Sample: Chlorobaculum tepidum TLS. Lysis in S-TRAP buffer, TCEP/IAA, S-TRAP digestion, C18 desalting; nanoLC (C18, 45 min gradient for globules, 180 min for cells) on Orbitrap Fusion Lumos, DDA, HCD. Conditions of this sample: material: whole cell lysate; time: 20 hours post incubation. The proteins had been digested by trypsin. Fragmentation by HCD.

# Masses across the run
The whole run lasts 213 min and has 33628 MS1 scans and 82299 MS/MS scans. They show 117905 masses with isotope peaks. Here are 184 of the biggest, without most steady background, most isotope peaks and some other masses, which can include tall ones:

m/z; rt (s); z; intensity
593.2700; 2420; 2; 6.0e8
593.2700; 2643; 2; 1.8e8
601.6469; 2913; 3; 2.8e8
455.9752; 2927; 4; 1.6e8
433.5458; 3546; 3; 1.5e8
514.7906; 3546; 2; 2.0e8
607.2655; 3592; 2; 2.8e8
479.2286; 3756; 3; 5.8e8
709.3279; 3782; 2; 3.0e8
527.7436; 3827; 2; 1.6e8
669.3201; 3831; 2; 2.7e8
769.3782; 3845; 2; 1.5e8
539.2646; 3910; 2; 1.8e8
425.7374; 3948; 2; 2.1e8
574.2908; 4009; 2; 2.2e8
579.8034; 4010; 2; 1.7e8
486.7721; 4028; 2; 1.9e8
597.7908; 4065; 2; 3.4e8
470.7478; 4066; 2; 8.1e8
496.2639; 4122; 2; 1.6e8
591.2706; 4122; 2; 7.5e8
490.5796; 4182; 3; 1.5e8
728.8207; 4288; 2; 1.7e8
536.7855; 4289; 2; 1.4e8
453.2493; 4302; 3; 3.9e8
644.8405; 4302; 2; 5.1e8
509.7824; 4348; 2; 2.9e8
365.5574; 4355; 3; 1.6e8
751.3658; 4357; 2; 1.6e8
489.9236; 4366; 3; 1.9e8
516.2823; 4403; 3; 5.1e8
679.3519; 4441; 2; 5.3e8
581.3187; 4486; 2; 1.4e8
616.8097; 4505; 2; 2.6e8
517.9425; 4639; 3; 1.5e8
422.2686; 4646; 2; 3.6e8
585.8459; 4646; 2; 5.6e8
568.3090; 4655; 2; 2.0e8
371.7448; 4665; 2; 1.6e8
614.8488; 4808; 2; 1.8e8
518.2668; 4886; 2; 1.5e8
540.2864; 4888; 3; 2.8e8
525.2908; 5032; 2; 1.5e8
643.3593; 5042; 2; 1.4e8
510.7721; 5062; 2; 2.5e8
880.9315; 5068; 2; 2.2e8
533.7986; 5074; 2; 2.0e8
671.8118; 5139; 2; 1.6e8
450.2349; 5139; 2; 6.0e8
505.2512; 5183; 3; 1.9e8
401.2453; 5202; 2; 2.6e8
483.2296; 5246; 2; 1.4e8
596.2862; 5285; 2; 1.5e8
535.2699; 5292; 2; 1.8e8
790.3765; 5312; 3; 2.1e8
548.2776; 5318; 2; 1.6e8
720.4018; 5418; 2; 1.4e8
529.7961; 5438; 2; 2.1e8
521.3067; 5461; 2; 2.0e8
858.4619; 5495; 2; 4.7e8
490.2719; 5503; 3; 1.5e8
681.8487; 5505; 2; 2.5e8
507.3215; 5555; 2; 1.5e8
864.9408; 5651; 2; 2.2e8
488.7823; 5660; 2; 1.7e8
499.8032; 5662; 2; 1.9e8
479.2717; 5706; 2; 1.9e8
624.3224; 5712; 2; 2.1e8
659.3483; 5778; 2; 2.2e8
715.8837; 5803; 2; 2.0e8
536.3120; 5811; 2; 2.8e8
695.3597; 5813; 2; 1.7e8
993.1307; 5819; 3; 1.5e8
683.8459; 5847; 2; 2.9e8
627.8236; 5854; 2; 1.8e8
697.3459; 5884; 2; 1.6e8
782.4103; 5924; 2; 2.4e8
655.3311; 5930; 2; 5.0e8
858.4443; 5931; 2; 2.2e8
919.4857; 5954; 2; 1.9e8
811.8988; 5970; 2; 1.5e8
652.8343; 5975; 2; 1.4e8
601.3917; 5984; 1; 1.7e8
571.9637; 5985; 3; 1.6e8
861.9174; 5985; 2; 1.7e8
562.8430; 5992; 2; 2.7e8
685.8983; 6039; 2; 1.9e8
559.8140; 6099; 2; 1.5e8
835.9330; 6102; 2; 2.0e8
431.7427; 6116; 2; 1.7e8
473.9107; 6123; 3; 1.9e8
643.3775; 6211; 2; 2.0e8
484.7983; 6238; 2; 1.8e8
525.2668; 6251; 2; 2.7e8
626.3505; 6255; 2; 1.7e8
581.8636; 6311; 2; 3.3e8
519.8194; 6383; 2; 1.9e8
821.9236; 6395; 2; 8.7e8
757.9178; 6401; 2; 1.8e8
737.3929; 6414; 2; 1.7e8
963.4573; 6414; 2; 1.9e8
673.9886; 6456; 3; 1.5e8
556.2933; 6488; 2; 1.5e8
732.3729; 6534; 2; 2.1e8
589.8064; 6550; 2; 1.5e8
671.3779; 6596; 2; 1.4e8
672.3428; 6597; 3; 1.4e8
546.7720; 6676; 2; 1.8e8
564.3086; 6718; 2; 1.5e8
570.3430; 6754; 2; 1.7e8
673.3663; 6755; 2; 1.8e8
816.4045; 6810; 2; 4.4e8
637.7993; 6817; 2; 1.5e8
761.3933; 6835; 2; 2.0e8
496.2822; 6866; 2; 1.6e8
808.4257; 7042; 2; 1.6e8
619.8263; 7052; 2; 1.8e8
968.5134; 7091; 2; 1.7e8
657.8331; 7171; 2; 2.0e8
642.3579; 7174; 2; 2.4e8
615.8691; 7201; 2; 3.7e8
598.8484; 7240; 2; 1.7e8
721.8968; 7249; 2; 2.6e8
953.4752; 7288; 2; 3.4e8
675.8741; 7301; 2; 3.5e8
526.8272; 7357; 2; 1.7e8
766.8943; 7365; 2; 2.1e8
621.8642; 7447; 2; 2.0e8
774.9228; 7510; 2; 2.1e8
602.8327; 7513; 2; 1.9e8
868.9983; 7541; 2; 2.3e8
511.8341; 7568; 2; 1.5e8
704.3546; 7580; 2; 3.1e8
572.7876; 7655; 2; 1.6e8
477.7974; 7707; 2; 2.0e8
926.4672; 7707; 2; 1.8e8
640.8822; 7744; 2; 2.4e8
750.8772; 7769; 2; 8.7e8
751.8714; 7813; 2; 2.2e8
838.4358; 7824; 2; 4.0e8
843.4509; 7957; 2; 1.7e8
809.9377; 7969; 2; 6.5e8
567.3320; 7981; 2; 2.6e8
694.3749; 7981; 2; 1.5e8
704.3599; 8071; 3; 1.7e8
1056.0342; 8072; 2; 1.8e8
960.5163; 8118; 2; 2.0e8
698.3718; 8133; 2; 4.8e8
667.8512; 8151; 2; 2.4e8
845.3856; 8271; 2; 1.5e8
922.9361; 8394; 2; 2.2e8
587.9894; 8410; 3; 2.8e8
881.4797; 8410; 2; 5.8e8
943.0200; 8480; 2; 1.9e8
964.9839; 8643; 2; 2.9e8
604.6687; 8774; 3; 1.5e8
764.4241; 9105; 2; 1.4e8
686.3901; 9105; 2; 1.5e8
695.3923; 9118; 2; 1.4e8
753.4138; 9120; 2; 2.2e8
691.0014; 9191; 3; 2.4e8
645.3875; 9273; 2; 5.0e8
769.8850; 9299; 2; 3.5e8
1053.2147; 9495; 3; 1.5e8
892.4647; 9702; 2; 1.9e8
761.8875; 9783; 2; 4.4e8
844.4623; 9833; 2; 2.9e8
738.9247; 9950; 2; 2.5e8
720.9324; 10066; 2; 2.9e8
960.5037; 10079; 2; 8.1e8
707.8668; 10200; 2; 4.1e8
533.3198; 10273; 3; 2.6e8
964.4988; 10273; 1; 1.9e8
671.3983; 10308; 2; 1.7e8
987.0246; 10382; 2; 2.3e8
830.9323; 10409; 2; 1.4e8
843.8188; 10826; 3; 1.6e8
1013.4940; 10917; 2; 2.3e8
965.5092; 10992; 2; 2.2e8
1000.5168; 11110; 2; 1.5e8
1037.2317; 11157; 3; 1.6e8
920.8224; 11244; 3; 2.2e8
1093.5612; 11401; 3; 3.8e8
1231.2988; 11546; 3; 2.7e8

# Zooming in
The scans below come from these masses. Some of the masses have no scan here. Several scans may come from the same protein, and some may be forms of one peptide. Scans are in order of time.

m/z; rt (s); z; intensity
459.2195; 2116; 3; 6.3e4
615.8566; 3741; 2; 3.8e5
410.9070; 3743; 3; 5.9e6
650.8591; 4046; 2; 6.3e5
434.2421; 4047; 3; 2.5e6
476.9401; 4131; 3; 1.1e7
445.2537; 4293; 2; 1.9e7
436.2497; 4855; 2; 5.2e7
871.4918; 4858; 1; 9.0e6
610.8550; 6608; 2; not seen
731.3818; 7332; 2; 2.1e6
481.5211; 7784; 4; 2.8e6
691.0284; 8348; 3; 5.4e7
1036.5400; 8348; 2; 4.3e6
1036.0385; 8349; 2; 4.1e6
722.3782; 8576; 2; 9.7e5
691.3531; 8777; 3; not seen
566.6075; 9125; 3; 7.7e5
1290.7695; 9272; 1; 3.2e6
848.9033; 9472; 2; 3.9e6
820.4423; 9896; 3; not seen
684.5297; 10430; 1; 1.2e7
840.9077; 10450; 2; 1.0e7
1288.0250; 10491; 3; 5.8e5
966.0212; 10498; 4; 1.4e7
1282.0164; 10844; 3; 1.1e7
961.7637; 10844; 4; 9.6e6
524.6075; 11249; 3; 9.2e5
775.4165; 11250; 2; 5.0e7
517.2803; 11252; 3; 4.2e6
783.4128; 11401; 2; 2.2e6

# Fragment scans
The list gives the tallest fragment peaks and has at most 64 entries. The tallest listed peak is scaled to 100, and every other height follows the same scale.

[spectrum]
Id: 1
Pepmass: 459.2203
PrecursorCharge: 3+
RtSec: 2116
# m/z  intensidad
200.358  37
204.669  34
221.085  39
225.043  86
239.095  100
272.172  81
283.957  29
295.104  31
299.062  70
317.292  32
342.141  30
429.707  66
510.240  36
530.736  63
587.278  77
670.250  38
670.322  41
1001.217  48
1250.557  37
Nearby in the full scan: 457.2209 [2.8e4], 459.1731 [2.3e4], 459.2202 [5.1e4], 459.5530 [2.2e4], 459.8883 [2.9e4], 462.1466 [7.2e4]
Likeliest peptide: TTISDDRGEEPR (confidence 90%)
Source protein: Citrate lyase, subunit2 (CT1088, Q8KDG2)
Explained peaks: {"y(2)": 272.172, "y(7)²⁺": 429.707, "y(9)²⁺": 530.736, "y(5)": 587.278}

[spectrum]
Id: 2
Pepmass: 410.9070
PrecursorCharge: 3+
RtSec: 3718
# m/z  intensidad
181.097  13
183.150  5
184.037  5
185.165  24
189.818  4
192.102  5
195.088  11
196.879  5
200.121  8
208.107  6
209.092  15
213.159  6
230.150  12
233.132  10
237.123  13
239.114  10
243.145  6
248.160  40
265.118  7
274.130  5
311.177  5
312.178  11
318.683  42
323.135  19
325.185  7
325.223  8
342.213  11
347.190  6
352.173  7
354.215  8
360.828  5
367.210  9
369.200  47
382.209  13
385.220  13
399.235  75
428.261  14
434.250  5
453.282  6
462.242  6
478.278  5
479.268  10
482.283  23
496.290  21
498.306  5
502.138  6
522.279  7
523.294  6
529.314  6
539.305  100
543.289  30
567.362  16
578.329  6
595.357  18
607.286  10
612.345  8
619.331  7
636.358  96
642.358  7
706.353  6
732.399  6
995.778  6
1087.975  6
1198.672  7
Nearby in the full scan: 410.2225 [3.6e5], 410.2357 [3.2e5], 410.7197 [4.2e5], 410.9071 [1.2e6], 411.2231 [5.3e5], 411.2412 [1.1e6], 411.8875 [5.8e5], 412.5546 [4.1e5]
Likeliest peptide: KNVGPVPGIGHR (confidence 99%)
Source protein: Citrate lyase, subunit2 (CT1088, Q8KDG2)
Explained peaks: {"internal-GH": 195.088, "b(4)²⁺": 200.121, "y(4)-NH3²⁺": 233.132, "b(2)": 243.145, "y(2)": 312.178, "y(6)²⁺": 318.683, "b(3)-NH3": 325.185, "b(3)": 342.213, "y(3)-NH3": 352.173, "y(3)": 369.200, "b(4)-NH3": 382.209, "b(4)": 399.235, "b(5)-H2O": 478.278, "y(4)": 482.283, "b(5)": 496.290, "y(5)-NH3": 522.279, "y(5)": 539.305, "a(6)": 567.362, "b(6)-NH3": 578.329, "b(6)": 595.357, "y(6)-NH3": 619.331, "y(6)": 636.358, "b(8)-NH3": 732.399}

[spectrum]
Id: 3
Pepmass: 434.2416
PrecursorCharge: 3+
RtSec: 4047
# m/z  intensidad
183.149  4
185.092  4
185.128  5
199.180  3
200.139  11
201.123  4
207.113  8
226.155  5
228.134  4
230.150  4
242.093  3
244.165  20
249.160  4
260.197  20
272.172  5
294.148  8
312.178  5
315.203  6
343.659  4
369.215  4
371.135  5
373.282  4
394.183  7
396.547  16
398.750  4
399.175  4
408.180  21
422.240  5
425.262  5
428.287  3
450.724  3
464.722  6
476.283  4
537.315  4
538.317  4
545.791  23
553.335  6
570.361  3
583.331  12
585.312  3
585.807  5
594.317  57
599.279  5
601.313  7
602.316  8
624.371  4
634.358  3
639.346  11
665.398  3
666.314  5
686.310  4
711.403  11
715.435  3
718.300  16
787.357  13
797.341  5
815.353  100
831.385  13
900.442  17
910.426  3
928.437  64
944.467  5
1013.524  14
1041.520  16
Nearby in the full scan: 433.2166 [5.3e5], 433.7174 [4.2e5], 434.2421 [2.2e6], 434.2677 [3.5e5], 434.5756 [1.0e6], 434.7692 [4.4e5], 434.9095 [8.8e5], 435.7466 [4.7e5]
Likeliest peptide: LPSREESEIIK (confidence 99%)
Source protein: Citrate lyase, subunit2 (CT1088, Q8KDG2)
Explained peaks: {"a(2)": 183.149, "y(2)": 260.197, "y(3)": 373.282, "y(10)³⁺": 396.547, "b(8)²⁺": 464.722, "y(9)²⁺": 545.791, "y(10)-H2O²⁺": 585.312, "y(10)-NH3²⁺": 585.807, "y(10)²⁺": 594.317, "internal-PSREE": 599.279, "internal-PSREES": 686.310, "a(8)": 900.442, "b(8)-H2O": 910.426, "b(8)": 928.437, "a(9)": 1013.524, "b(9)": 1041.520}

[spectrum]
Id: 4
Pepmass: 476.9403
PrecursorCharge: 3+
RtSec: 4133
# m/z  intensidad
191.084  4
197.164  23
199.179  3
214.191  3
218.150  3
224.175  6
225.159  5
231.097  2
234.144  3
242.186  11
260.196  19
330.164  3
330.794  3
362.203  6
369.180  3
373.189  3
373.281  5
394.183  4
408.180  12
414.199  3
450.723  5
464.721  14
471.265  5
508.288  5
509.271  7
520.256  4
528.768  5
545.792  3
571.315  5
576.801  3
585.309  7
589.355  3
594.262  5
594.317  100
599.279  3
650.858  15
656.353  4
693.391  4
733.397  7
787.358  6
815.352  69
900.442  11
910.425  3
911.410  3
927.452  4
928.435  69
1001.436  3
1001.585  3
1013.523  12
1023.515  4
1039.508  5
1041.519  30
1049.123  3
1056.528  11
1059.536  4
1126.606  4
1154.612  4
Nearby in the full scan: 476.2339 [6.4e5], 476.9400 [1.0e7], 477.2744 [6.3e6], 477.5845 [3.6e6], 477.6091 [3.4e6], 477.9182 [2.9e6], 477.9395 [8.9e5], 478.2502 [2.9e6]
Relative to scan 3, this peptide measures about 128.10 Da heavier. Shared peaks include scan 3's y(2), y(3), y(9)²⁺ and y(10)²⁺. Moved by the same mass, divided by the ion's charge: scan 3's b(8) to 1056.528 (b(9) here), b(8)²⁺ to 528.768 (b(9)²⁺ here).
Likeliest peptide: KLPSREESEIIK (confidence 99%)
Source protein: Citrate lyase, subunit2 (CT1088, Q8KDG2)
Explained peaks: {"a(2)": 214.191, "b(2)-H2O": 224.175, "b(2)-NH3": 225.159, "b(2)": 242.186, "y(2)": 260.196, "internal-SEI": 330.164, "y(3)": 373.281, "parent-NH3³⁺": 471.265, "b(9)-NH3²⁺": 520.256, "b(9)²⁺": 528.768, "y(9)²⁺": 545.792, "b(10)-NH3²⁺": 576.801, "b(10)²⁺": 585.309, "y(5)": 589.355, "y(10)²⁺": 594.317, "internal-PSREE": 599.279, "y(11)²⁺": 650.858, "b(9)-NH3": 1039.508, "b(9)": 1056.528}

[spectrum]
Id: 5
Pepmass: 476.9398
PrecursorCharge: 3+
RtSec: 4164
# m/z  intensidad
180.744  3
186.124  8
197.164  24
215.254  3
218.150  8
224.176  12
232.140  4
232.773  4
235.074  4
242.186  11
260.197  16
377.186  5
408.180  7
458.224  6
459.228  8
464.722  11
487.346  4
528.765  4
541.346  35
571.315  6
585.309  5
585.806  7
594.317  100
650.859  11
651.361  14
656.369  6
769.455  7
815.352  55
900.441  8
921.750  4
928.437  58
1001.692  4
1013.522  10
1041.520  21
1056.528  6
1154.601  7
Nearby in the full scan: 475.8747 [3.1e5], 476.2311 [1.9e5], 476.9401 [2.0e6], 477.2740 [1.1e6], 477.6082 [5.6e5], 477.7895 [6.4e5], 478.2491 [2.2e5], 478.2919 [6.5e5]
The same precursor as scan 4. Recurring here: that scan's b(2), b(9), b(9)²⁺, b(10)²⁺, y(2), y(10)²⁺ and y(11)²⁺.
Likeliest peptide: KLPSREESEIIK (confidence 90%)
Source protein: Citrate lyase, subunit2 (CT1088, Q8KDG2)
Explained peaks: {"b(2)-H2O": 224.176, "b(2)": 242.186, "y(2)": 260.197, "b(9)²⁺": 528.765, "b(10)²⁺": 585.309, "y(10)-NH3²⁺": 585.806, "y(10)²⁺": 594.317, "y(11)²⁺": 650.859, "y(11)²⁺+i": 651.361, "b(9)": 1056.528}

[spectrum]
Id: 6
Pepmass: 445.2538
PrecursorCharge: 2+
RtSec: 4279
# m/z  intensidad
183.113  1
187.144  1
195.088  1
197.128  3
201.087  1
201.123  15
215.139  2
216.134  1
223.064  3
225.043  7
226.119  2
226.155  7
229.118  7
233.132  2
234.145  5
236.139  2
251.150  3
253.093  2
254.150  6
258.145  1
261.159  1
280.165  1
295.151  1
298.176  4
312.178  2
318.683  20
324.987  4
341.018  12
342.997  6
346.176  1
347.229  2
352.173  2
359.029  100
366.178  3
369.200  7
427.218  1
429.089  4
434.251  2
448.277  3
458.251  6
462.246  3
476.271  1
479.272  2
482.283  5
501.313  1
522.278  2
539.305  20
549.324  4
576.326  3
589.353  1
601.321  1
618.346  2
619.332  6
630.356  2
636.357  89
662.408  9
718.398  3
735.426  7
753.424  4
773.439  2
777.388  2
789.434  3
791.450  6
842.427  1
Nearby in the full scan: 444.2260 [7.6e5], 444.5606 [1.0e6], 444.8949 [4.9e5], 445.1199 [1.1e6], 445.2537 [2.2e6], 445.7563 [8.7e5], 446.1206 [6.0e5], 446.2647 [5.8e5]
Relative to scan 2, this peptide measures about 341.21 Da lighter. Recurring here: scan 2's y(2), y(3), y(4), y(5), y(6) and y(6)²⁺. Moved by the same mass: that scan's b(6) to 254.150 (b(3) here).
Likeliest peptide: GPVPGIGHR (confidence 99%)
Source protein: Citrate lyase, subunit2 (CT1088, Q8KDG2)
Explained peaks: {"internal-GH": 195.088, "internal-PV": 197.128, "a(3)": 226.155, "y(4)-NH3²⁺": 233.132, "b(3)-H2O": 236.139, "b(3)": 254.150, "y(2)-NH3": 295.151, "y(2)": 312.178, "y(6)²⁺": 318.683, "y(3)-NH3": 352.173, "y(3)": 369.200, "internal-PGIGH": 462.246, "y(4)": 482.283, "y(5)-NH3": 522.278, "y(5)": 539.305, "y(6)-NH3": 619.332, "y(6)": 636.357, "y(7)-NH3": 718.398, "y(7)": 735.426}

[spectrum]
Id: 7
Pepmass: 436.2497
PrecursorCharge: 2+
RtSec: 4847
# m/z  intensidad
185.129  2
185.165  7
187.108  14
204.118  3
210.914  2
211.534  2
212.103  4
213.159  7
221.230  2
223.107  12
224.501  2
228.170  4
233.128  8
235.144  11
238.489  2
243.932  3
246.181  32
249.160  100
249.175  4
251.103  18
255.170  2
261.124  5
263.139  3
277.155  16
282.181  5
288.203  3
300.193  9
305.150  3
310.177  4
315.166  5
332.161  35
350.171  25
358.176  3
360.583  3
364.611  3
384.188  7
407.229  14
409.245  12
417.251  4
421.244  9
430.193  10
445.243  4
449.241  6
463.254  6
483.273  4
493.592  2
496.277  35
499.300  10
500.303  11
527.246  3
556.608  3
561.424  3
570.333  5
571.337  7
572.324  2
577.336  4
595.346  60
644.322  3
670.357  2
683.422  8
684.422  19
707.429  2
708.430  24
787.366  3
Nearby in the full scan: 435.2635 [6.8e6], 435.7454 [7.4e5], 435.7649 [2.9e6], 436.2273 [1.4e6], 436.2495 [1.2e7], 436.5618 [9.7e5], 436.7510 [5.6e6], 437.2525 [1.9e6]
Likeliest peptide: YLVSYVK (confidence 99%)
Source protein: Citrate lyase, subunit2 (CT1088, Q8KDG2)
Explained peaks: {"internal-LV-CO": 185.165, "internal-LV": 213.159, "internal-SY-CO": 223.107, "y(2)-H2O": 228.170, "internal-YV-CO": 235.144, "y(2)": 246.181, "a(2)": 249.160, "internal-SY": 251.103, "internal-YV": 263.139, "b(2)": 277.155, "internal-VSY-H2O": 332.161, "internal-VSY": 350.171, "y(3)": 409.245, "b(4)-H2O": 445.243, "internal-VSYV": 449.241, "b(4)": 463.254, "y(4)": 496.277, "y(5)-H2O": 577.336, "y(5)": 595.346, "y(6)": 708.430}
Further peaks fit a co-eluting peptide: SVLAPNLR/2 at m/z 435.26, with b(2) 187.108, y(2) 288.203, b(3) 300.193, y(4) 499.300, y(5) 570.333, y(6) 683.422

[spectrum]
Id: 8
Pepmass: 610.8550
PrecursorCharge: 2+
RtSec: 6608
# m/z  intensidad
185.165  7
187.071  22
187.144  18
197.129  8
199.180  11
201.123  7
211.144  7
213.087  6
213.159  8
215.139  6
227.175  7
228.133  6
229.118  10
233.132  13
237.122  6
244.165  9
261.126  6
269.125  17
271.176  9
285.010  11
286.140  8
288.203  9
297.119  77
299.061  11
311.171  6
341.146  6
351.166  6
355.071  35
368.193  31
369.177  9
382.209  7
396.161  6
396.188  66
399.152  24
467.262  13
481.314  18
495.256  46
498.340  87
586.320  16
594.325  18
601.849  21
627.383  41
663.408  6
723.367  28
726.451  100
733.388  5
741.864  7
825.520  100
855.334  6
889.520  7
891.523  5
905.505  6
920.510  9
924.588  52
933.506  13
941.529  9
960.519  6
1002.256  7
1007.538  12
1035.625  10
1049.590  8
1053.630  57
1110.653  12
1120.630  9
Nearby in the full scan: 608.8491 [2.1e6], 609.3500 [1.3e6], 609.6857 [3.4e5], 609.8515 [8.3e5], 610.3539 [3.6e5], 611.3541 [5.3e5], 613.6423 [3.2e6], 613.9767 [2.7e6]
Likeliest peptide: no reliable match

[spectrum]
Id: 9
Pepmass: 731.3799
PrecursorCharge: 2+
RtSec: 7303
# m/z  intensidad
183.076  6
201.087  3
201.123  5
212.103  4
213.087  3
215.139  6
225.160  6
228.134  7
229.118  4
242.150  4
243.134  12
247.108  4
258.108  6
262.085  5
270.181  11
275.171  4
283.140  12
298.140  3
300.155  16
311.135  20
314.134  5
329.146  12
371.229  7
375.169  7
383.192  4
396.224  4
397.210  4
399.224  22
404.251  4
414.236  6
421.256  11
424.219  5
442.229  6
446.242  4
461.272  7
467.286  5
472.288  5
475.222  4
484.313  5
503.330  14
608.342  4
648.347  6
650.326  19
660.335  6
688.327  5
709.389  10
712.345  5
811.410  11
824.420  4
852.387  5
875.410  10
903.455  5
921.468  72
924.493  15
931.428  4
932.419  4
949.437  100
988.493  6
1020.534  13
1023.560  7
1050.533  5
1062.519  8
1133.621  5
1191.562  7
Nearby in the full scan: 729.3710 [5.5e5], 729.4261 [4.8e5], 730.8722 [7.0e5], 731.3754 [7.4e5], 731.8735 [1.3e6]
Likeliest peptide: EAGALVPDTFGGLSK (confidence 99%)
Source protein: Citrate lyase, subunit2 (CT1088, Q8KDG2)
Explained peaks: {"b(2)-H2O": 183.076, "b(2)": 201.087, "internal-GGL": 228.134, "internal-GAL": 242.150, "b(3)": 258.108, "b(4)-H2O": 311.135, "internal-PDT": 314.134, "b(4)": 329.146, "y(4)": 404.251, "a(5)": 414.236, "b(5)-H2O": 424.219, "b(5)": 442.229, "y(5)": 461.272, "y(6)": 608.342, "y(7)": 709.389, "y(8)": 824.420, "y(9)-H2O": 903.455, "y(9)": 921.468, "y(10)": 1020.534, "y(11)": 1133.621}
Further peaks fit a co-eluting peptide: VGIEIPSDGGDFVR/2 at m/z 730.87, with b(3) 270.181, b(4) 399.224, y(3) 421.256, y(6) 650.326, y(8) 852.387, y(9) 949.437, y(10) 1062.519, y(11) 1191.562

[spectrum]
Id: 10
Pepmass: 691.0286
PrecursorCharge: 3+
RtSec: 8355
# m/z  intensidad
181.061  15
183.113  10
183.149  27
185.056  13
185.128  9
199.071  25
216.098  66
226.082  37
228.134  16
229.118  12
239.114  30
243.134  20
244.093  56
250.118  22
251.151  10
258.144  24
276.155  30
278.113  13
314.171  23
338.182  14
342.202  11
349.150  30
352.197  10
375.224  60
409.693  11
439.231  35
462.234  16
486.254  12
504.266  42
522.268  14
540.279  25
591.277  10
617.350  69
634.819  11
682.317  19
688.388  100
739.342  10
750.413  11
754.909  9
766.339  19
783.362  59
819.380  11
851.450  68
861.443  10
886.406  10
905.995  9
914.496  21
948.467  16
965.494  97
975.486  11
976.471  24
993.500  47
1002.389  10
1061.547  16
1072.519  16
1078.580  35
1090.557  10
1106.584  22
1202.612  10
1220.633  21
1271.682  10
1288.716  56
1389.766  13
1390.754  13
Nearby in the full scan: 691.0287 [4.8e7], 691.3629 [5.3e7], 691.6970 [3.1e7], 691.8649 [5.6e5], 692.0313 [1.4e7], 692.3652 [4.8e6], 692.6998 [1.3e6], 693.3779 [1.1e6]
Likeliest peptide: NETSLHTPILNYALEVEK (confidence 99%)
Source protein: Citrate lyase, subunit2 (CT1088, Q8KDG2)
Explained peaks: {"internal-AL": 185.128, "a(2)": 216.098, "b(2)-H2O": 226.082, "internal-LN": 228.134, "internal-EV": 229.118, "internal-HT": 239.114, "internal-LE": 243.134, "b(2)": 244.093, "internal-NY-CO": 250.118, "internal-LH": 251.151, "y(2)-H2O": 258.144, "y(2)": 276.155, "internal-NY": 278.113, "internal-ALE": 314.171, "internal-SLH": 338.182, "internal-LEV": 342.202, "internal-NYA": 349.150, "internal-LHT": 352.197, "y(3)": 375.224, "internal-TSLH": 439.231, "internal-LNYA": 462.234, "y(4)-H2O": 486.254, "y(4)": 504.266, "y(5)": 617.350, "b(6)": 682.317, "y(6)": 688.388, "y(13)-H2O²⁺": 754.909, "b(7)-NH3": 766.339, "b(7)": 783.362, "y(7)": 851.450, "y(16)²⁺": 914.496, "y(8)-NH3": 948.467, "y(8)": 965.494, "b(9)-H2O": 975.486, "b(9)-NH3": 976.471, "b(9)": 993.500, "y(9)-NH3": 1061.547, "y(9)": 1078.580, "b(10)": 1106.584, "b(11)-H2O": 1202.612, "b(11)": 1220.633, "y(11)-NH3": 1271.682, "y(11)": 1288.716, "y(12)": 1389.766}

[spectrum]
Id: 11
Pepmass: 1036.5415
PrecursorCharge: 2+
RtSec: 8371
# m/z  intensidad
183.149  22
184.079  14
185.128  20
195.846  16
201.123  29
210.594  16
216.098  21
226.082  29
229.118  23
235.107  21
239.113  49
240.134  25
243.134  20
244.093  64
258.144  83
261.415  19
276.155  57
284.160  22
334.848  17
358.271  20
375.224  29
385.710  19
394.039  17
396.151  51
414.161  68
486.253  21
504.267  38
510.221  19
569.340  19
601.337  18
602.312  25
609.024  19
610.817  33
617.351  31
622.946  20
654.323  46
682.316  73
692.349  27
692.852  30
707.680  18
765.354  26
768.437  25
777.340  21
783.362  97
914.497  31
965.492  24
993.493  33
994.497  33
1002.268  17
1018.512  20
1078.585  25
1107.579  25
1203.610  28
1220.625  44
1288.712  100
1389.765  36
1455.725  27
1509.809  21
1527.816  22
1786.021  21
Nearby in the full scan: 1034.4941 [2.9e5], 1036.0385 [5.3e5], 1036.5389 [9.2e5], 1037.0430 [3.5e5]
Likeliest peptide: NETSLHTPILNYALEVEK isolated at M+1 (confidence 99%)
Source protein: Citrate lyase, subunit2 (CT1088, Q8KDG2)
Explained peaks: {"internal-AL": 185.128, "internal-SL": 201.123, "a(2)": 216.098, "b(2)-H2O": 226.082, "internal-EV": 229.118, "internal-YA": 235.107, "internal-HT": 239.113, "internal-LE": 243.134, "b(2)": 244.093, "y(2)-H2O": 258.144, "y(2)": 276.155, "y(3)": 375.224, "b(4)-H2O": 414.161, "y(4)-H2O": 486.253, "y(4)": 504.267, "internal-PILNY": 601.337, "b(11)²⁺": 610.817, "y(5)": 617.351, "a(6)": 654.323, "b(6)": 682.316, "b(12)²⁺": 692.349, "b(12)²⁺+i": 692.852, "b(7)-H2O": 765.354, "b(7)": 783.362, "y(16)²⁺": 914.497, "y(8)": 965.492, "b(9)": 993.493, "b(9)+i": 994.497, "y(9)": 1078.585, "b(11)-NH3": 1203.610, "b(11)": 1220.625, "y(11)": 1288.712, "y(12)": 1389.765}

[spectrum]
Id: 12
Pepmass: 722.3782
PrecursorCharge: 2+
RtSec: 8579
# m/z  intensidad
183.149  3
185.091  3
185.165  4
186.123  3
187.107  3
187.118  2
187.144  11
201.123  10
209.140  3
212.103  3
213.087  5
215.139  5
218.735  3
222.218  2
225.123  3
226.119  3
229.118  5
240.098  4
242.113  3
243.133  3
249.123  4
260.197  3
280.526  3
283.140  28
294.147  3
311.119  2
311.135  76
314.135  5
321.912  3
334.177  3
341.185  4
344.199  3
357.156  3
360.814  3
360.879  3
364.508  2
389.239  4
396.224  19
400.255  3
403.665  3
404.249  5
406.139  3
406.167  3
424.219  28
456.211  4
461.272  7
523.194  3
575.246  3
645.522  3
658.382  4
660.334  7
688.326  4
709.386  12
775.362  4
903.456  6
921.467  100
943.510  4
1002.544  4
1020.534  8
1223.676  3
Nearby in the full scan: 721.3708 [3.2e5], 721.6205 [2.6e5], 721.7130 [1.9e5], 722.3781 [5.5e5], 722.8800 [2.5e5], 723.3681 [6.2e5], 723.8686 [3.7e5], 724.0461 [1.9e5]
Compared with scan 9, this peptide measures about 18.00 Da lighter. The peaks in common include scan 9's y(4), y(5), y(7), y(9) and y(10). Moved by the same mass: that scan's b(3) to 240.098, b(4) to 311.135, b(5) to 424.219.
Likeliest peptide: (pyro)-EAGALVPDTFGGLSK (confidence 75%)
Source protein: Citrate lyase, subunit2 (CT1088, Q8KDG2), if the peptide is right
Explained peaks: {"internal-PD-CO": 185.091, "internal-LS": 201.123, "a(3)": 212.103, "internal-PD": 213.087, "b(3)": 240.098, "internal-TF": 249.123, "a(4)": 283.140, "b(4)": 311.135, "internal-PDT": 314.135, "a(5)": 396.224, "y(4)": 404.249, "b(5)": 424.219, "y(5)": 461.272, "internal-PDTFGG": 575.246, "y(7)": 709.386, "y(9)-H2O": 903.456, "y(9)": 921.467, "y(10)": 1020.534}

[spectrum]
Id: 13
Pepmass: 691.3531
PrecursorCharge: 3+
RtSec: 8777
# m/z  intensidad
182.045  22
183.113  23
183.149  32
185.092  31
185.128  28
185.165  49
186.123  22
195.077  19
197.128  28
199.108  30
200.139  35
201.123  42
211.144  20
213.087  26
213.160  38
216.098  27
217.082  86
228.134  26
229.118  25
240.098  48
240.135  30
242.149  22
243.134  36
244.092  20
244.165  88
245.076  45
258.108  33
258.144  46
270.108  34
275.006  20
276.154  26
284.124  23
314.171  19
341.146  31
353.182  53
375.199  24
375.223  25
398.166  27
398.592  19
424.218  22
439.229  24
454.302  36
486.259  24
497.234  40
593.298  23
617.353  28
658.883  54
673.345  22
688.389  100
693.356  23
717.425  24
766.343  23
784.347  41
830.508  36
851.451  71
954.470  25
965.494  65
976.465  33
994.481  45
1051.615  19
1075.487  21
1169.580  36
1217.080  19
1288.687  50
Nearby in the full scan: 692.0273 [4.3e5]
Against scan 10, the neutral mass is about 0.97 Da heavier. Shared peaks include scan 10's y(2), y(3), y(5), y(6), y(7) and y(8). Shifted by that mass: that scan's b(7) to 784.347, b(9) to 994.481.
Likeliest peptide: N(deam)ETSLHTPILNYALEVEK (confidence 95%)
Source protein: Citrate lyase, subunit2 (CT1088, Q8KDG2)
Explained peaks: {"a(2)": 217.082, "b(2)": 245.076, "y(2)-H2O": 258.144, "y(2)": 276.154, "internal-ALE": 314.171, "y(3)": 375.223, "internal-TSLH": 439.229, "y(4)-H2O": 486.259, "y(5)": 617.353, "y(6)": 688.389, "b(7)-H2O": 766.343, "b(7)": 784.347, "y(7)": 851.451, "b(17)-H2O²⁺": 954.470, "y(8)": 965.494, "b(9)-H2O": 976.465, "b(9)": 994.481}

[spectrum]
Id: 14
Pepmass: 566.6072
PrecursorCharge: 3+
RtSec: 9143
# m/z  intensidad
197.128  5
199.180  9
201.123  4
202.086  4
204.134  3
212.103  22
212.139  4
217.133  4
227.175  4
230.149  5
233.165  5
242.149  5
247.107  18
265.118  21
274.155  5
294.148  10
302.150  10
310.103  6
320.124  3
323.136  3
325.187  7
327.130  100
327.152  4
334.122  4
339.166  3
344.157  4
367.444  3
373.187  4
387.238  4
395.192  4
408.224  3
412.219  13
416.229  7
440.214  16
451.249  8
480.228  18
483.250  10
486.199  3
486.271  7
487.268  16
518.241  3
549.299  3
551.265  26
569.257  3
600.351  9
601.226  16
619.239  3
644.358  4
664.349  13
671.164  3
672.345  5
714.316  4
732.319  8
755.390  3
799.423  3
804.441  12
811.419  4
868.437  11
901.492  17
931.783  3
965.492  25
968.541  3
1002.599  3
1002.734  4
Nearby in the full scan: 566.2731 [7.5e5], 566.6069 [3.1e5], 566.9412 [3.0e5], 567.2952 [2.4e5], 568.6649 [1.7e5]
Likeliest peptide: EYPNDIPGFLAWM(ox)K isolated at M+1 (confidence 98%)
Source protein: Citrate lyase, subunit2 (CT1088, Q8KDG2)
Explained peaks: {"y(2)-CH4SO": 230.149, "a(2)": 265.118, "y(2)": 294.148, "internal-PGF": 302.150, "internal-PND": 327.130, "y(3)-CH4SO": 416.229, "internal-PNDI": 440.214, "y(8)-CH4SO²⁺": 451.249, "y(3)": 480.228, "y(8)²⁺": 483.250, "b(4)-H2O": 486.199, "internal-PGFLA": 486.271, "y(4)-CH4SO": 487.268, "internal-LAWM(ox)": 518.241, "y(4)": 551.265, "y(5)-CH4SO": 600.351, "b(5)-H2O": 601.226, "b(5)": 619.239, "y(5)": 664.349, "b(6)-H2O": 714.316, "b(6)": 732.319, "y(7)-CH4SO": 804.441, "y(6)": 811.419, "y(7)": 868.437, "y(8)-CH4SO": 901.492, "y(8)": 965.492}

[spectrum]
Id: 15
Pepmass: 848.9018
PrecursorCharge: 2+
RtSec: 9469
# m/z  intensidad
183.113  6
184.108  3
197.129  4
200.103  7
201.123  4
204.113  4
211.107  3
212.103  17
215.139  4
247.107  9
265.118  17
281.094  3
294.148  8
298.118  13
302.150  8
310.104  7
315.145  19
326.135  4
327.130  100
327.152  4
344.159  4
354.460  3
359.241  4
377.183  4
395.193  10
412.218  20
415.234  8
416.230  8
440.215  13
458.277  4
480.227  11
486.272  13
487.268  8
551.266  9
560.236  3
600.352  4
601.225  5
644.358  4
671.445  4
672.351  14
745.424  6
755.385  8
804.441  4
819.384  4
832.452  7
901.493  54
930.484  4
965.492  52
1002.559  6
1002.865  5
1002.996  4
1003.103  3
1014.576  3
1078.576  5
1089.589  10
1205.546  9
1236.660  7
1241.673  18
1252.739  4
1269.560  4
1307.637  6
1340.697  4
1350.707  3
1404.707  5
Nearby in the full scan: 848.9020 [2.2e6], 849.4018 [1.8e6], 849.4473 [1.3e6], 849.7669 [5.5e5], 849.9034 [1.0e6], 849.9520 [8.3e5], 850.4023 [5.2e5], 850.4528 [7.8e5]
Likeliest peptide: EYPNDIPGFLAWM(ox)K (confidence 99%)
Source protein: Citrate lyase, subunit2 (CT1088, Q8KDG2)
Explained peaks: {"a(2)": 265.118, "y(2)": 294.148, "y(3)-CH4SO": 416.230, "y(3)": 480.227, "y(4)-CH4SO": 487.268, "y(4)": 551.266, "y(5)-CH4SO": 600.352, "b(5)-H2O": 601.225, "y(7)-CH4SO": 804.441, "y(8)-CH4SO": 901.493, "y(8)": 965.492, "y(9)-CH4SO": 1014.576, "y(9)": 1078.576, "y(11)": 1307.637, "y(12)-CH4SO": 1340.697, "y(12)": 1404.707}

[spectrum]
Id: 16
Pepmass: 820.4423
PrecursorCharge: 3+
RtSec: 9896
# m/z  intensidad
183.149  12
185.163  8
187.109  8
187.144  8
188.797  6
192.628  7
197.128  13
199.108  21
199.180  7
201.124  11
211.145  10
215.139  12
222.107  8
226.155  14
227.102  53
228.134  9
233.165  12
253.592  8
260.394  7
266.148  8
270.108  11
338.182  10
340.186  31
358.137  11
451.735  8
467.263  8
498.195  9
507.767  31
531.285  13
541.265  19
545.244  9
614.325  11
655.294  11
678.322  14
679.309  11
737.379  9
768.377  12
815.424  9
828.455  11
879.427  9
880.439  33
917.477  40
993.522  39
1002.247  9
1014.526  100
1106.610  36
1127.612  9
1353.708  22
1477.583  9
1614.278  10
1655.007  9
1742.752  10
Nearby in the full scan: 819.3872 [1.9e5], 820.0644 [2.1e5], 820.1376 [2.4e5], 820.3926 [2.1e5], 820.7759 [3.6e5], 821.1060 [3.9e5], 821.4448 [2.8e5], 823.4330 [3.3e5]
Likeliest peptide: PKPEIDEALLPELPPSVQEVMK (confidence 90%)
Source protein: Citrate lyase, subunit2 (CT1088, Q8KDG2)
Explained peaks: {"b(2)": 226.155, "internal-PEI": 340.186, "y(9)²⁺": 507.767, "internal-PSVQE": 541.265, "internal-PEIDEA": 655.294, "b(8)": 880.439, "y(8)": 917.477, "b(9)": 993.522, "y(9)": 1014.526, "b(10)": 1106.610, "y(10)": 1127.612, "y(12)": 1353.708}

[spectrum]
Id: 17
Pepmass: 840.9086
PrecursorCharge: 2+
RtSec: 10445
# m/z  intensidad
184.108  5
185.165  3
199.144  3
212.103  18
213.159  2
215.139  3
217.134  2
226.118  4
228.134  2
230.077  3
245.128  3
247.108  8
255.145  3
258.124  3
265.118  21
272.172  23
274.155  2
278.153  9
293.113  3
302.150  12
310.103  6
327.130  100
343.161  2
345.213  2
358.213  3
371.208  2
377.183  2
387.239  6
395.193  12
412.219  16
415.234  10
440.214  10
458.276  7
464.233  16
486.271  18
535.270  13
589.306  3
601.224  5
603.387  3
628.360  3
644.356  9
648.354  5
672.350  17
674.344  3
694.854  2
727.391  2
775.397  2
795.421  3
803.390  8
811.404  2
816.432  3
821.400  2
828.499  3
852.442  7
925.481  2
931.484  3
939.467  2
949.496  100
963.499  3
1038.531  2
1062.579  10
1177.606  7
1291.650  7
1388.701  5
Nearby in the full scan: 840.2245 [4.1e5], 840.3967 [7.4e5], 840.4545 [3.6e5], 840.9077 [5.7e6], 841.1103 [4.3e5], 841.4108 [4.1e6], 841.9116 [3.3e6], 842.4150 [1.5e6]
Relative to scan 15, this peptide measures about 15.99 Da lighter. Shifted by that mass: scan 15's y(2) to 278.153, y(3) to 464.233, y(4) to 535.270, y(8) to 949.496, y(9) to 1062.579.
Likeliest peptide: EYPNDIPGFLAWMK (confidence 99%)
Source protein: Citrate lyase, subunit2 (CT1088, Q8KDG2)
Explained peaks: {"a(2)": 265.118, "y(2)": 278.153, "b(2)": 293.113, "internal-PGF": 302.150, "internal-PND": 327.130, "internal-NDI": 343.161, "internal-LAW": 371.208, "internal-IPGF": 415.234, "internal-PNDI": 440.214, "y(3)": 464.233, "internal-PGFLA": 486.271, "y(4)": 535.270, "y(10)²⁺": 589.306, "b(5)-H2O": 601.224, "y(5)": 648.354, "internal-PGFLAW": 672.350, "y(12)²⁺": 694.854, "y(6)": 795.421, "y(7)": 852.442, "y(8)": 949.496, "y(9)": 1062.579, "y(10)": 1177.606, "y(11)": 1291.650, "y(12)": 1388.701}

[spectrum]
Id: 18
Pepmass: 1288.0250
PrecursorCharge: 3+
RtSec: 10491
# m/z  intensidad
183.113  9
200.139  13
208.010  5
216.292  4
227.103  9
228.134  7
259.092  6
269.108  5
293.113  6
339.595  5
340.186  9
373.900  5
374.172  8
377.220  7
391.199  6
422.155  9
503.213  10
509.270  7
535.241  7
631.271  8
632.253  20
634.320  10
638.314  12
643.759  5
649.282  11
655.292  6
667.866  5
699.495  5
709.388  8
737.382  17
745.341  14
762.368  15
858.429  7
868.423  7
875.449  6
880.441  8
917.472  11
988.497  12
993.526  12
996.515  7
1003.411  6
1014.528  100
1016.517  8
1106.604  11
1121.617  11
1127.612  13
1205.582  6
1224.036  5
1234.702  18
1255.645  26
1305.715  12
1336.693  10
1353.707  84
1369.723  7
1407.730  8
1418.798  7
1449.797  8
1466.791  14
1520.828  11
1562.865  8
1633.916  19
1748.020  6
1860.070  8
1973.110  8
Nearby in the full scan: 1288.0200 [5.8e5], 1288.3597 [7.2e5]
Likeliest peptide: QVYEELLASGAIKPKPEIDEALLPELPPSVQEVMK isolated at M+1 (confidence 90%)
Source protein: Citrate lyase, subunit2 (CT1088, Q8KDG2)
Explained peaks: {"a(2)": 200.139, "internal-PE": 227.103, "b(2)": 228.134, "internal-EE": 259.092, "internal-YE": 293.113, "internal-PEI": 340.186, "b(3)-NH3": 374.172, "y(3)": 377.220, "b(3)": 391.199, "internal-YEE": 422.155, "b(4)-NH3": 503.213, "internal-PPSVQ": 509.270, "internal-YEEL": 535.241, "b(5)-H2O": 631.271, "b(5)-NH3": 632.253, "y(5)": 634.320, "internal-PPSVQE": 638.314, "b(5)": 649.282, "internal-PEIDEA": 655.292, "b(6)-NH3": 745.341, "b(6)": 762.368, "b(7)-NH3": 858.429, "b(7)": 875.449, "y(8)": 917.472, "y(9)-H2O": 996.515, "y(9)": 1014.528, "y(10)": 1127.612, "y(12)": 1353.707, "y(13)": 1466.791}

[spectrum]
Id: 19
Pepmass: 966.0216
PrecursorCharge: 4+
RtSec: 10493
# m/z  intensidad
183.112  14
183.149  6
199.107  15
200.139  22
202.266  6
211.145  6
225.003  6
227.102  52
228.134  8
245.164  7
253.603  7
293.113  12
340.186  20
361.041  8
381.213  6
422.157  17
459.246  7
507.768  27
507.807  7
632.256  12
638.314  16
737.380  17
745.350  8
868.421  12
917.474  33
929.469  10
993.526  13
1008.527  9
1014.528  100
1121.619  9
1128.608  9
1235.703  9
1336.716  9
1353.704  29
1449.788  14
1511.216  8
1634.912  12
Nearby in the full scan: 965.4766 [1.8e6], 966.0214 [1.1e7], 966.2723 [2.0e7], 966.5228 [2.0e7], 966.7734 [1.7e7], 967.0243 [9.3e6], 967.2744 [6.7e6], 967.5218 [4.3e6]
Relative to scan 16, the neutral mass is about 1401.75 Da heavier. Shared peaks include scan 16's y(8), y(9), y(9)²⁺ and y(12).
Likeliest peptide: QVYEELLASGAIKPKPEIDEALLPELPPSVQEVMK (confidence 60%)
Source protein: Citrate lyase, subunit2 (CT1088, Q8KDG2), if the peptide is right
Explained peaks: {"internal-LP-CO": 183.149, "internal-PE-CO": 199.107, "a(2)": 200.139, "internal-LP": 211.145, "internal-PE": 227.102, "b(2)": 228.134, "internal-YE": 293.113, "internal-PEI": 340.186, "internal-PPSV": 381.213, "internal-YEE": 422.157, "y(8)²⁺": 459.246, "y(9)²⁺": 507.768, "b(5)-NH3": 632.256, "internal-PPSVQE": 638.314, "y(8)": 917.474, "b(8)-NH3": 929.469, "y(9)": 1014.528, "y(12)": 1353.704}

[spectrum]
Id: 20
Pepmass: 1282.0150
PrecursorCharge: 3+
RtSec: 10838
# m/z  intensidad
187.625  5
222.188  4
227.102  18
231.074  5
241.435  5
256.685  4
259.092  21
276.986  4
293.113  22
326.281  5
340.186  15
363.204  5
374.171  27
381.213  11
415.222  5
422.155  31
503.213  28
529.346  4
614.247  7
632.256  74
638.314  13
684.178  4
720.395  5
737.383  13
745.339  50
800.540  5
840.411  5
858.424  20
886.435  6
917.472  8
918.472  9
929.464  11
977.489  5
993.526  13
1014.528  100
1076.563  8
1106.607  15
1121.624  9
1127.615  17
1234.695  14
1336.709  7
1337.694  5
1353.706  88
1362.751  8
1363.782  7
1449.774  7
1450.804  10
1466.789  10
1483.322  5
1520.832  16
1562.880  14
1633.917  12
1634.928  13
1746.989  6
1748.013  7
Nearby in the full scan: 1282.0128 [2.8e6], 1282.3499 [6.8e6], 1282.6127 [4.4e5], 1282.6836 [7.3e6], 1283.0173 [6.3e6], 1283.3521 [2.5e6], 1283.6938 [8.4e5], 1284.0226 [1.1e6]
Compared with scan 16, this peptide measures about 1384.72 Da heavier. The peaks in common include that scan's y(8), y(9), y(10) and y(12).
Likeliest peptide: (pyro)-QVYEELLASGAIKPKPEIDEALLPELPPSVQEVMK (confidence 90%)
Source protein: Citrate lyase, subunit2 (CT1088, Q8KDG2)
Explained peaks: {"internal-PE": 227.102, "internal-EE": 259.092, "internal-YE": 293.113, "internal-PEI": 340.186, "b(3)": 374.171, "internal-PPSV": 381.213, "internal-YEE": 422.155, "b(4)": 503.213, "b(5)-H2O": 614.247, "b(5)": 632.256, "internal-PPSVQE": 638.314, "b(6)": 745.339, "b(7)-H2O": 840.411, "b(7)": 858.424, "y(8)": 917.472, "y(8)+i": 918.472, "b(8)": 929.464, "y(9)": 1014.528, "y(10)": 1127.615, "y(12)": 1353.706, "y(13)-NH3": 1449.774, "y(13)": 1466.789}

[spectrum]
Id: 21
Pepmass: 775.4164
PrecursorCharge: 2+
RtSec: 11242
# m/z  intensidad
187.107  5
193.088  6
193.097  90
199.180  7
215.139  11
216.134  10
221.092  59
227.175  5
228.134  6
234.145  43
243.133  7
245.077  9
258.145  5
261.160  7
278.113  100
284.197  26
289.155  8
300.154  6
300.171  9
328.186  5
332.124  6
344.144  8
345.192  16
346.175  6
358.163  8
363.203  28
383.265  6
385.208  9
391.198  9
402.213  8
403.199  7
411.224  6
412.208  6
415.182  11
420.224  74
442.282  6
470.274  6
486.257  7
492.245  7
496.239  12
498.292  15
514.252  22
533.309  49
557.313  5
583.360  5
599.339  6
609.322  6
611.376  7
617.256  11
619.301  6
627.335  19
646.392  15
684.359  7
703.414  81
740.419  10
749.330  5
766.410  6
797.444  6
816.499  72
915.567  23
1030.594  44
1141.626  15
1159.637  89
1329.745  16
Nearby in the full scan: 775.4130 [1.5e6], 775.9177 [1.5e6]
Likeliest peptide: GYGIEDVIGLLWSK (confidence 99%)
Source protein: Citrate lyase, subunit2 (CT1088, Q8KDG2)
Explained peaks: {"a(2)": 193.097, "internal-LL-CO": 199.180, "internal-IE-CO": 215.139, "y(2)-H2O": 216.134, "b(2)": 221.092, "internal-LL": 227.175, "y(2)": 234.145, "internal-IE": 243.133, "internal-ED": 245.077, "b(3)": 278.113, "internal-IGL": 284.197, "internal-GIE": 300.154, "internal-LW": 300.171, "internal-DVI": 328.186, "internal-EDV": 344.144, "internal-IED": 358.163, "a(4)": 363.203, "internal-VIGL": 383.265, "internal-DVIG": 385.208, "b(4)": 391.198, "y(3)-H2O": 402.213, "y(3)-NH3": 403.199, "internal-GIED": 415.182, "y(3)": 420.224, "internal-GLLW": 470.274, "y(4)": 533.309, "b(6)-H2O": 617.256, "y(5)": 646.392, "y(6)": 703.414, "parent-H2O²⁺": 766.410, "y(7)": 816.499, "y(8)": 915.567, "y(9)": 1030.594, "y(10)-H2O": 1141.626, "y(10)": 1159.637, "y(12)": 1329.745}

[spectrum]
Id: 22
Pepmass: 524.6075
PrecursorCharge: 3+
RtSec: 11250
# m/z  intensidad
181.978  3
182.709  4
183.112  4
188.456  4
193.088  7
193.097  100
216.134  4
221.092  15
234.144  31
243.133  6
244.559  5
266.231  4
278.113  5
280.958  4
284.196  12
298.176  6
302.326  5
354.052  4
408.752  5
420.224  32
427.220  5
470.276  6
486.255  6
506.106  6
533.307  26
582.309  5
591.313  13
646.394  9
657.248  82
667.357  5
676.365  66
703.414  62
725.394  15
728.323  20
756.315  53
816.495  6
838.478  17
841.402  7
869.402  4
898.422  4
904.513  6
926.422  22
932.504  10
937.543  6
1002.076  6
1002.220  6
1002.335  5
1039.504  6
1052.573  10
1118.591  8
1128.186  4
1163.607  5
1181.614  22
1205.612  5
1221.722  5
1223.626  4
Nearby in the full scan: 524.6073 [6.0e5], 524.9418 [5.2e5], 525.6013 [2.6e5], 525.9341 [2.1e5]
Compared with scan 21, this peptide measures about 21.98 Da heavier. The peaks in common include scan 21's b(2), b(3), y(2), y(3), y(4), y(5), y(6) and y(7). Moved by the same mass: scan 21's y(9) to 1052.573, y(10) to 1181.614.
Likeliest peptide: GYGIEDVIGLLWSK with a sodium ion in place of a proton (+21.982 Da); the site is not settled (confidence 90%)
Source protein: Citrate lyase, subunit2 (CT1088, Q8KDG2)
Explained peaks: {"a(2)": 193.097, "y(2)-H2O": 216.134, "b(2)": 221.092, "y(2)": 234.144, "internal-IE": 243.133, "b(3)": 278.113, "internal-IGL": 284.196, "y(7)²⁺": 408.752, "y(3)": 420.224, "internal-GLLW": 470.276, "y(4)": 533.307, "y(10)-H2O²⁺": 582.309, "y(10)²⁺": 591.313, "y(5)": 646.394, "b(6)": 657.248, "y(12)-H2O²⁺": 667.357, "y(12)²⁺": 676.365, "y(6)": 703.414, "a(7)": 728.323, "b(7)": 756.315, "y(7)": 816.495, "a(8)": 841.402, "b(8)": 869.402, "a(9)": 898.422, "b(9)": 926.422, "b(10)": 1039.504, "y(9)": 1052.573, "y(10)-H2O": 1163.607, "y(10)": 1181.614}

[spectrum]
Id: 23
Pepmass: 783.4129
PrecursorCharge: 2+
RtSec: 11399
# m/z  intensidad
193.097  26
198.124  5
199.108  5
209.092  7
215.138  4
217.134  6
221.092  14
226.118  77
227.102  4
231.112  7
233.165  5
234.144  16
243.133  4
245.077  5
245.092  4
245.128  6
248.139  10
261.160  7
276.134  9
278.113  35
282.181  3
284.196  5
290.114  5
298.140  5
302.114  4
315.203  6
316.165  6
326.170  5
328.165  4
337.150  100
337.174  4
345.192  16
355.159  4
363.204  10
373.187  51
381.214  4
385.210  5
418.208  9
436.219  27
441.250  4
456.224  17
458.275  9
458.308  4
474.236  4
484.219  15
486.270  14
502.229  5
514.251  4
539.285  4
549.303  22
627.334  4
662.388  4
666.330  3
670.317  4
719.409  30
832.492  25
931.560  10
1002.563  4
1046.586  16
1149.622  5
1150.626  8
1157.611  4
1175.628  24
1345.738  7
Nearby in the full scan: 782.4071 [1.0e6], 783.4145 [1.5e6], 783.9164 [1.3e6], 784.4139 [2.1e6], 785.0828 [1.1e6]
Compared with scan 21, the neutral mass is about 15.99 Da heavier. Shared peaks include scan 21's b(2), b(3) and y(2). Moved by the same mass: that scan's y(3) to 436.219, y(4) to 549.303, y(5) to 662.388, y(6) to 719.409, y(7) to 832.492.
Likeliest peptide: GYGIEDVIGLLW(ox)SK (confidence 90%)
Source protein: Citrate lyase, subunit2 (CT1088, Q8KDG2)
Explained peaks: {"a(2)": 193.097, "internal-IE-CO": 215.138, "b(2)": 221.092, "y(2)": 234.144, "internal-IE": 243.133, "internal-ED": 245.077, "b(3)": 278.113, "internal-IGL": 284.196, "internal-W(ox)S": 290.114, "internal-LW(ox)": 316.165, "b(4)-H2O": 373.187, "internal-DVIG": 385.210, "y(3)-H2O": 418.208, "y(3)": 436.219, "internal-GLLW(ox)": 486.270, "b(5)-H2O": 502.229, "y(4)": 549.303, "y(5)": 662.388, "y(6)": 719.409, "y(7)": 832.492, "y(8)": 931.560, "y(9)": 1046.586, "y(10)-H2O": 1157.611, "y(10)": 1175.628, "y(12)": 1345.738}

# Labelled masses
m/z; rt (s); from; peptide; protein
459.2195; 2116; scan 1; TTISDDRGEEPR; Citrate lyase, subunit2 (Q8KDG2)
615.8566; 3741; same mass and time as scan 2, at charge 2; KNVGPVPGIGHR; Citrate lyase, subunit2 (Q8KDG2)
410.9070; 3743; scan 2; KNVGPVPGIGHR; Citrate lyase, subunit2 (Q8KDG2)
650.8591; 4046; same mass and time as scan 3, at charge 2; LPSREESEIIK; Citrate lyase, subunit2 (Q8KDG2)
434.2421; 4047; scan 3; LPSREESEIIK; Citrate lyase, subunit2 (Q8KDG2)
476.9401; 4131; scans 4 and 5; KLPSREESEIIK; Citrate lyase, subunit2 (Q8KDG2)
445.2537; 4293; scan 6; GPVPGIGHR; Citrate lyase, subunit2 (Q8KDG2)
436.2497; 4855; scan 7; YLVSYVK; Citrate lyase, subunit2 (Q8KDG2)
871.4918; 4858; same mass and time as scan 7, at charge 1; YLVSYVK; Citrate lyase, subunit2 (Q8KDG2)
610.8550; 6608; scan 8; no label; -
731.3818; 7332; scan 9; EAGALVPDTFGGLSK; Citrate lyase, subunit2 (Q8KDG2)
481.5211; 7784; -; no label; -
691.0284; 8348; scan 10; NETSLHTPILNYALEVEK; Citrate lyase, subunit2 (Q8KDG2)
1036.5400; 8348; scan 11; NETSLHTPILNYALEVEK isolated at M+1; Citrate lyase, subunit2 (Q8KDG2)
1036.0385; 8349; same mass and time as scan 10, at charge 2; NETSLHTPILNYALEVEK; Citrate lyase, subunit2 (Q8KDG2)
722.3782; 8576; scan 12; (pyro)-EAGALVPDTFGGLSK (uncertain); Citrate lyase, subunit2 (Q8KDG2), if the peptide is right
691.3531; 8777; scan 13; N(deam)ETSLHTPILNYALEVEK; Citrate lyase, subunit2 (Q8KDG2)
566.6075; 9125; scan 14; EYPNDIPGFLAWM(ox)K isolated at M+1; Citrate lyase, subunit2 (Q8KDG2)
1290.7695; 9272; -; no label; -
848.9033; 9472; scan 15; EYPNDIPGFLAWM(ox)K; Citrate lyase, subunit2 (Q8KDG2)
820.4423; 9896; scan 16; PKPEIDEALLPELPPSVQEVMK; Citrate lyase, subunit2 (Q8KDG2)
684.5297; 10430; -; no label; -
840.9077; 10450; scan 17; EYPNDIPGFLAWMK; Citrate lyase, subunit2 (Q8KDG2)
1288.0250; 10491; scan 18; QVYEELLASGAIKPKPEIDEALLPELPPSVQEVMK isolated at M+1; Citrate lyase, subunit2 (Q8KDG2)
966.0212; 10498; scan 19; QVYEELLASGAIKPKPEIDEALLPELPPSVQEVMK (uncertain); Citrate lyase, subunit2 (Q8KDG2), if the peptide is right
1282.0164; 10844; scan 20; (pyro)-QVYEELLASGAIKPKPEIDEALLPELPPSVQEVMK; Citrate lyase, subunit2 (Q8KDG2)
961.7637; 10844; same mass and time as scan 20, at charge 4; (pyro)-QVYEELLASGAIKPKPEIDEALLPELPPSVQEVMK; Citrate lyase, subunit2 (Q8KDG2)
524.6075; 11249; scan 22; GYGIEDVIGLLWSK with a sodium ion in place of a proton (+21.982 Da) (unlocalised); Citrate lyase, subunit2 (Q8KDG2)
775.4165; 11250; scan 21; GYGIEDVIGLLWSK; Citrate lyase, subunit2 (Q8KDG2)
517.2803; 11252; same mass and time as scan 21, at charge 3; GYGIEDVIGLLWSK; Citrate lyase, subunit2 (Q8KDG2)
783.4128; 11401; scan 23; GYGIEDVIGLLW(ox)SK; Citrate lyase, subunit2 (Q8KDG2)

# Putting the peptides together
- Scans 1, 2, 3, 4, 5, 6, 7, 9, 10, 11, 13, 14, 15, 16, 17, 18, 20, 21, 22 and 23: 12 peptides of Citrate lyase, subunit2 (CT1088, Q8KDG2). These scans cover residues 295-309, 313-347, 359-370, 383-408, 469-494 and 507-531 of its 610 residues. Scans 12 and 19 may belong here too.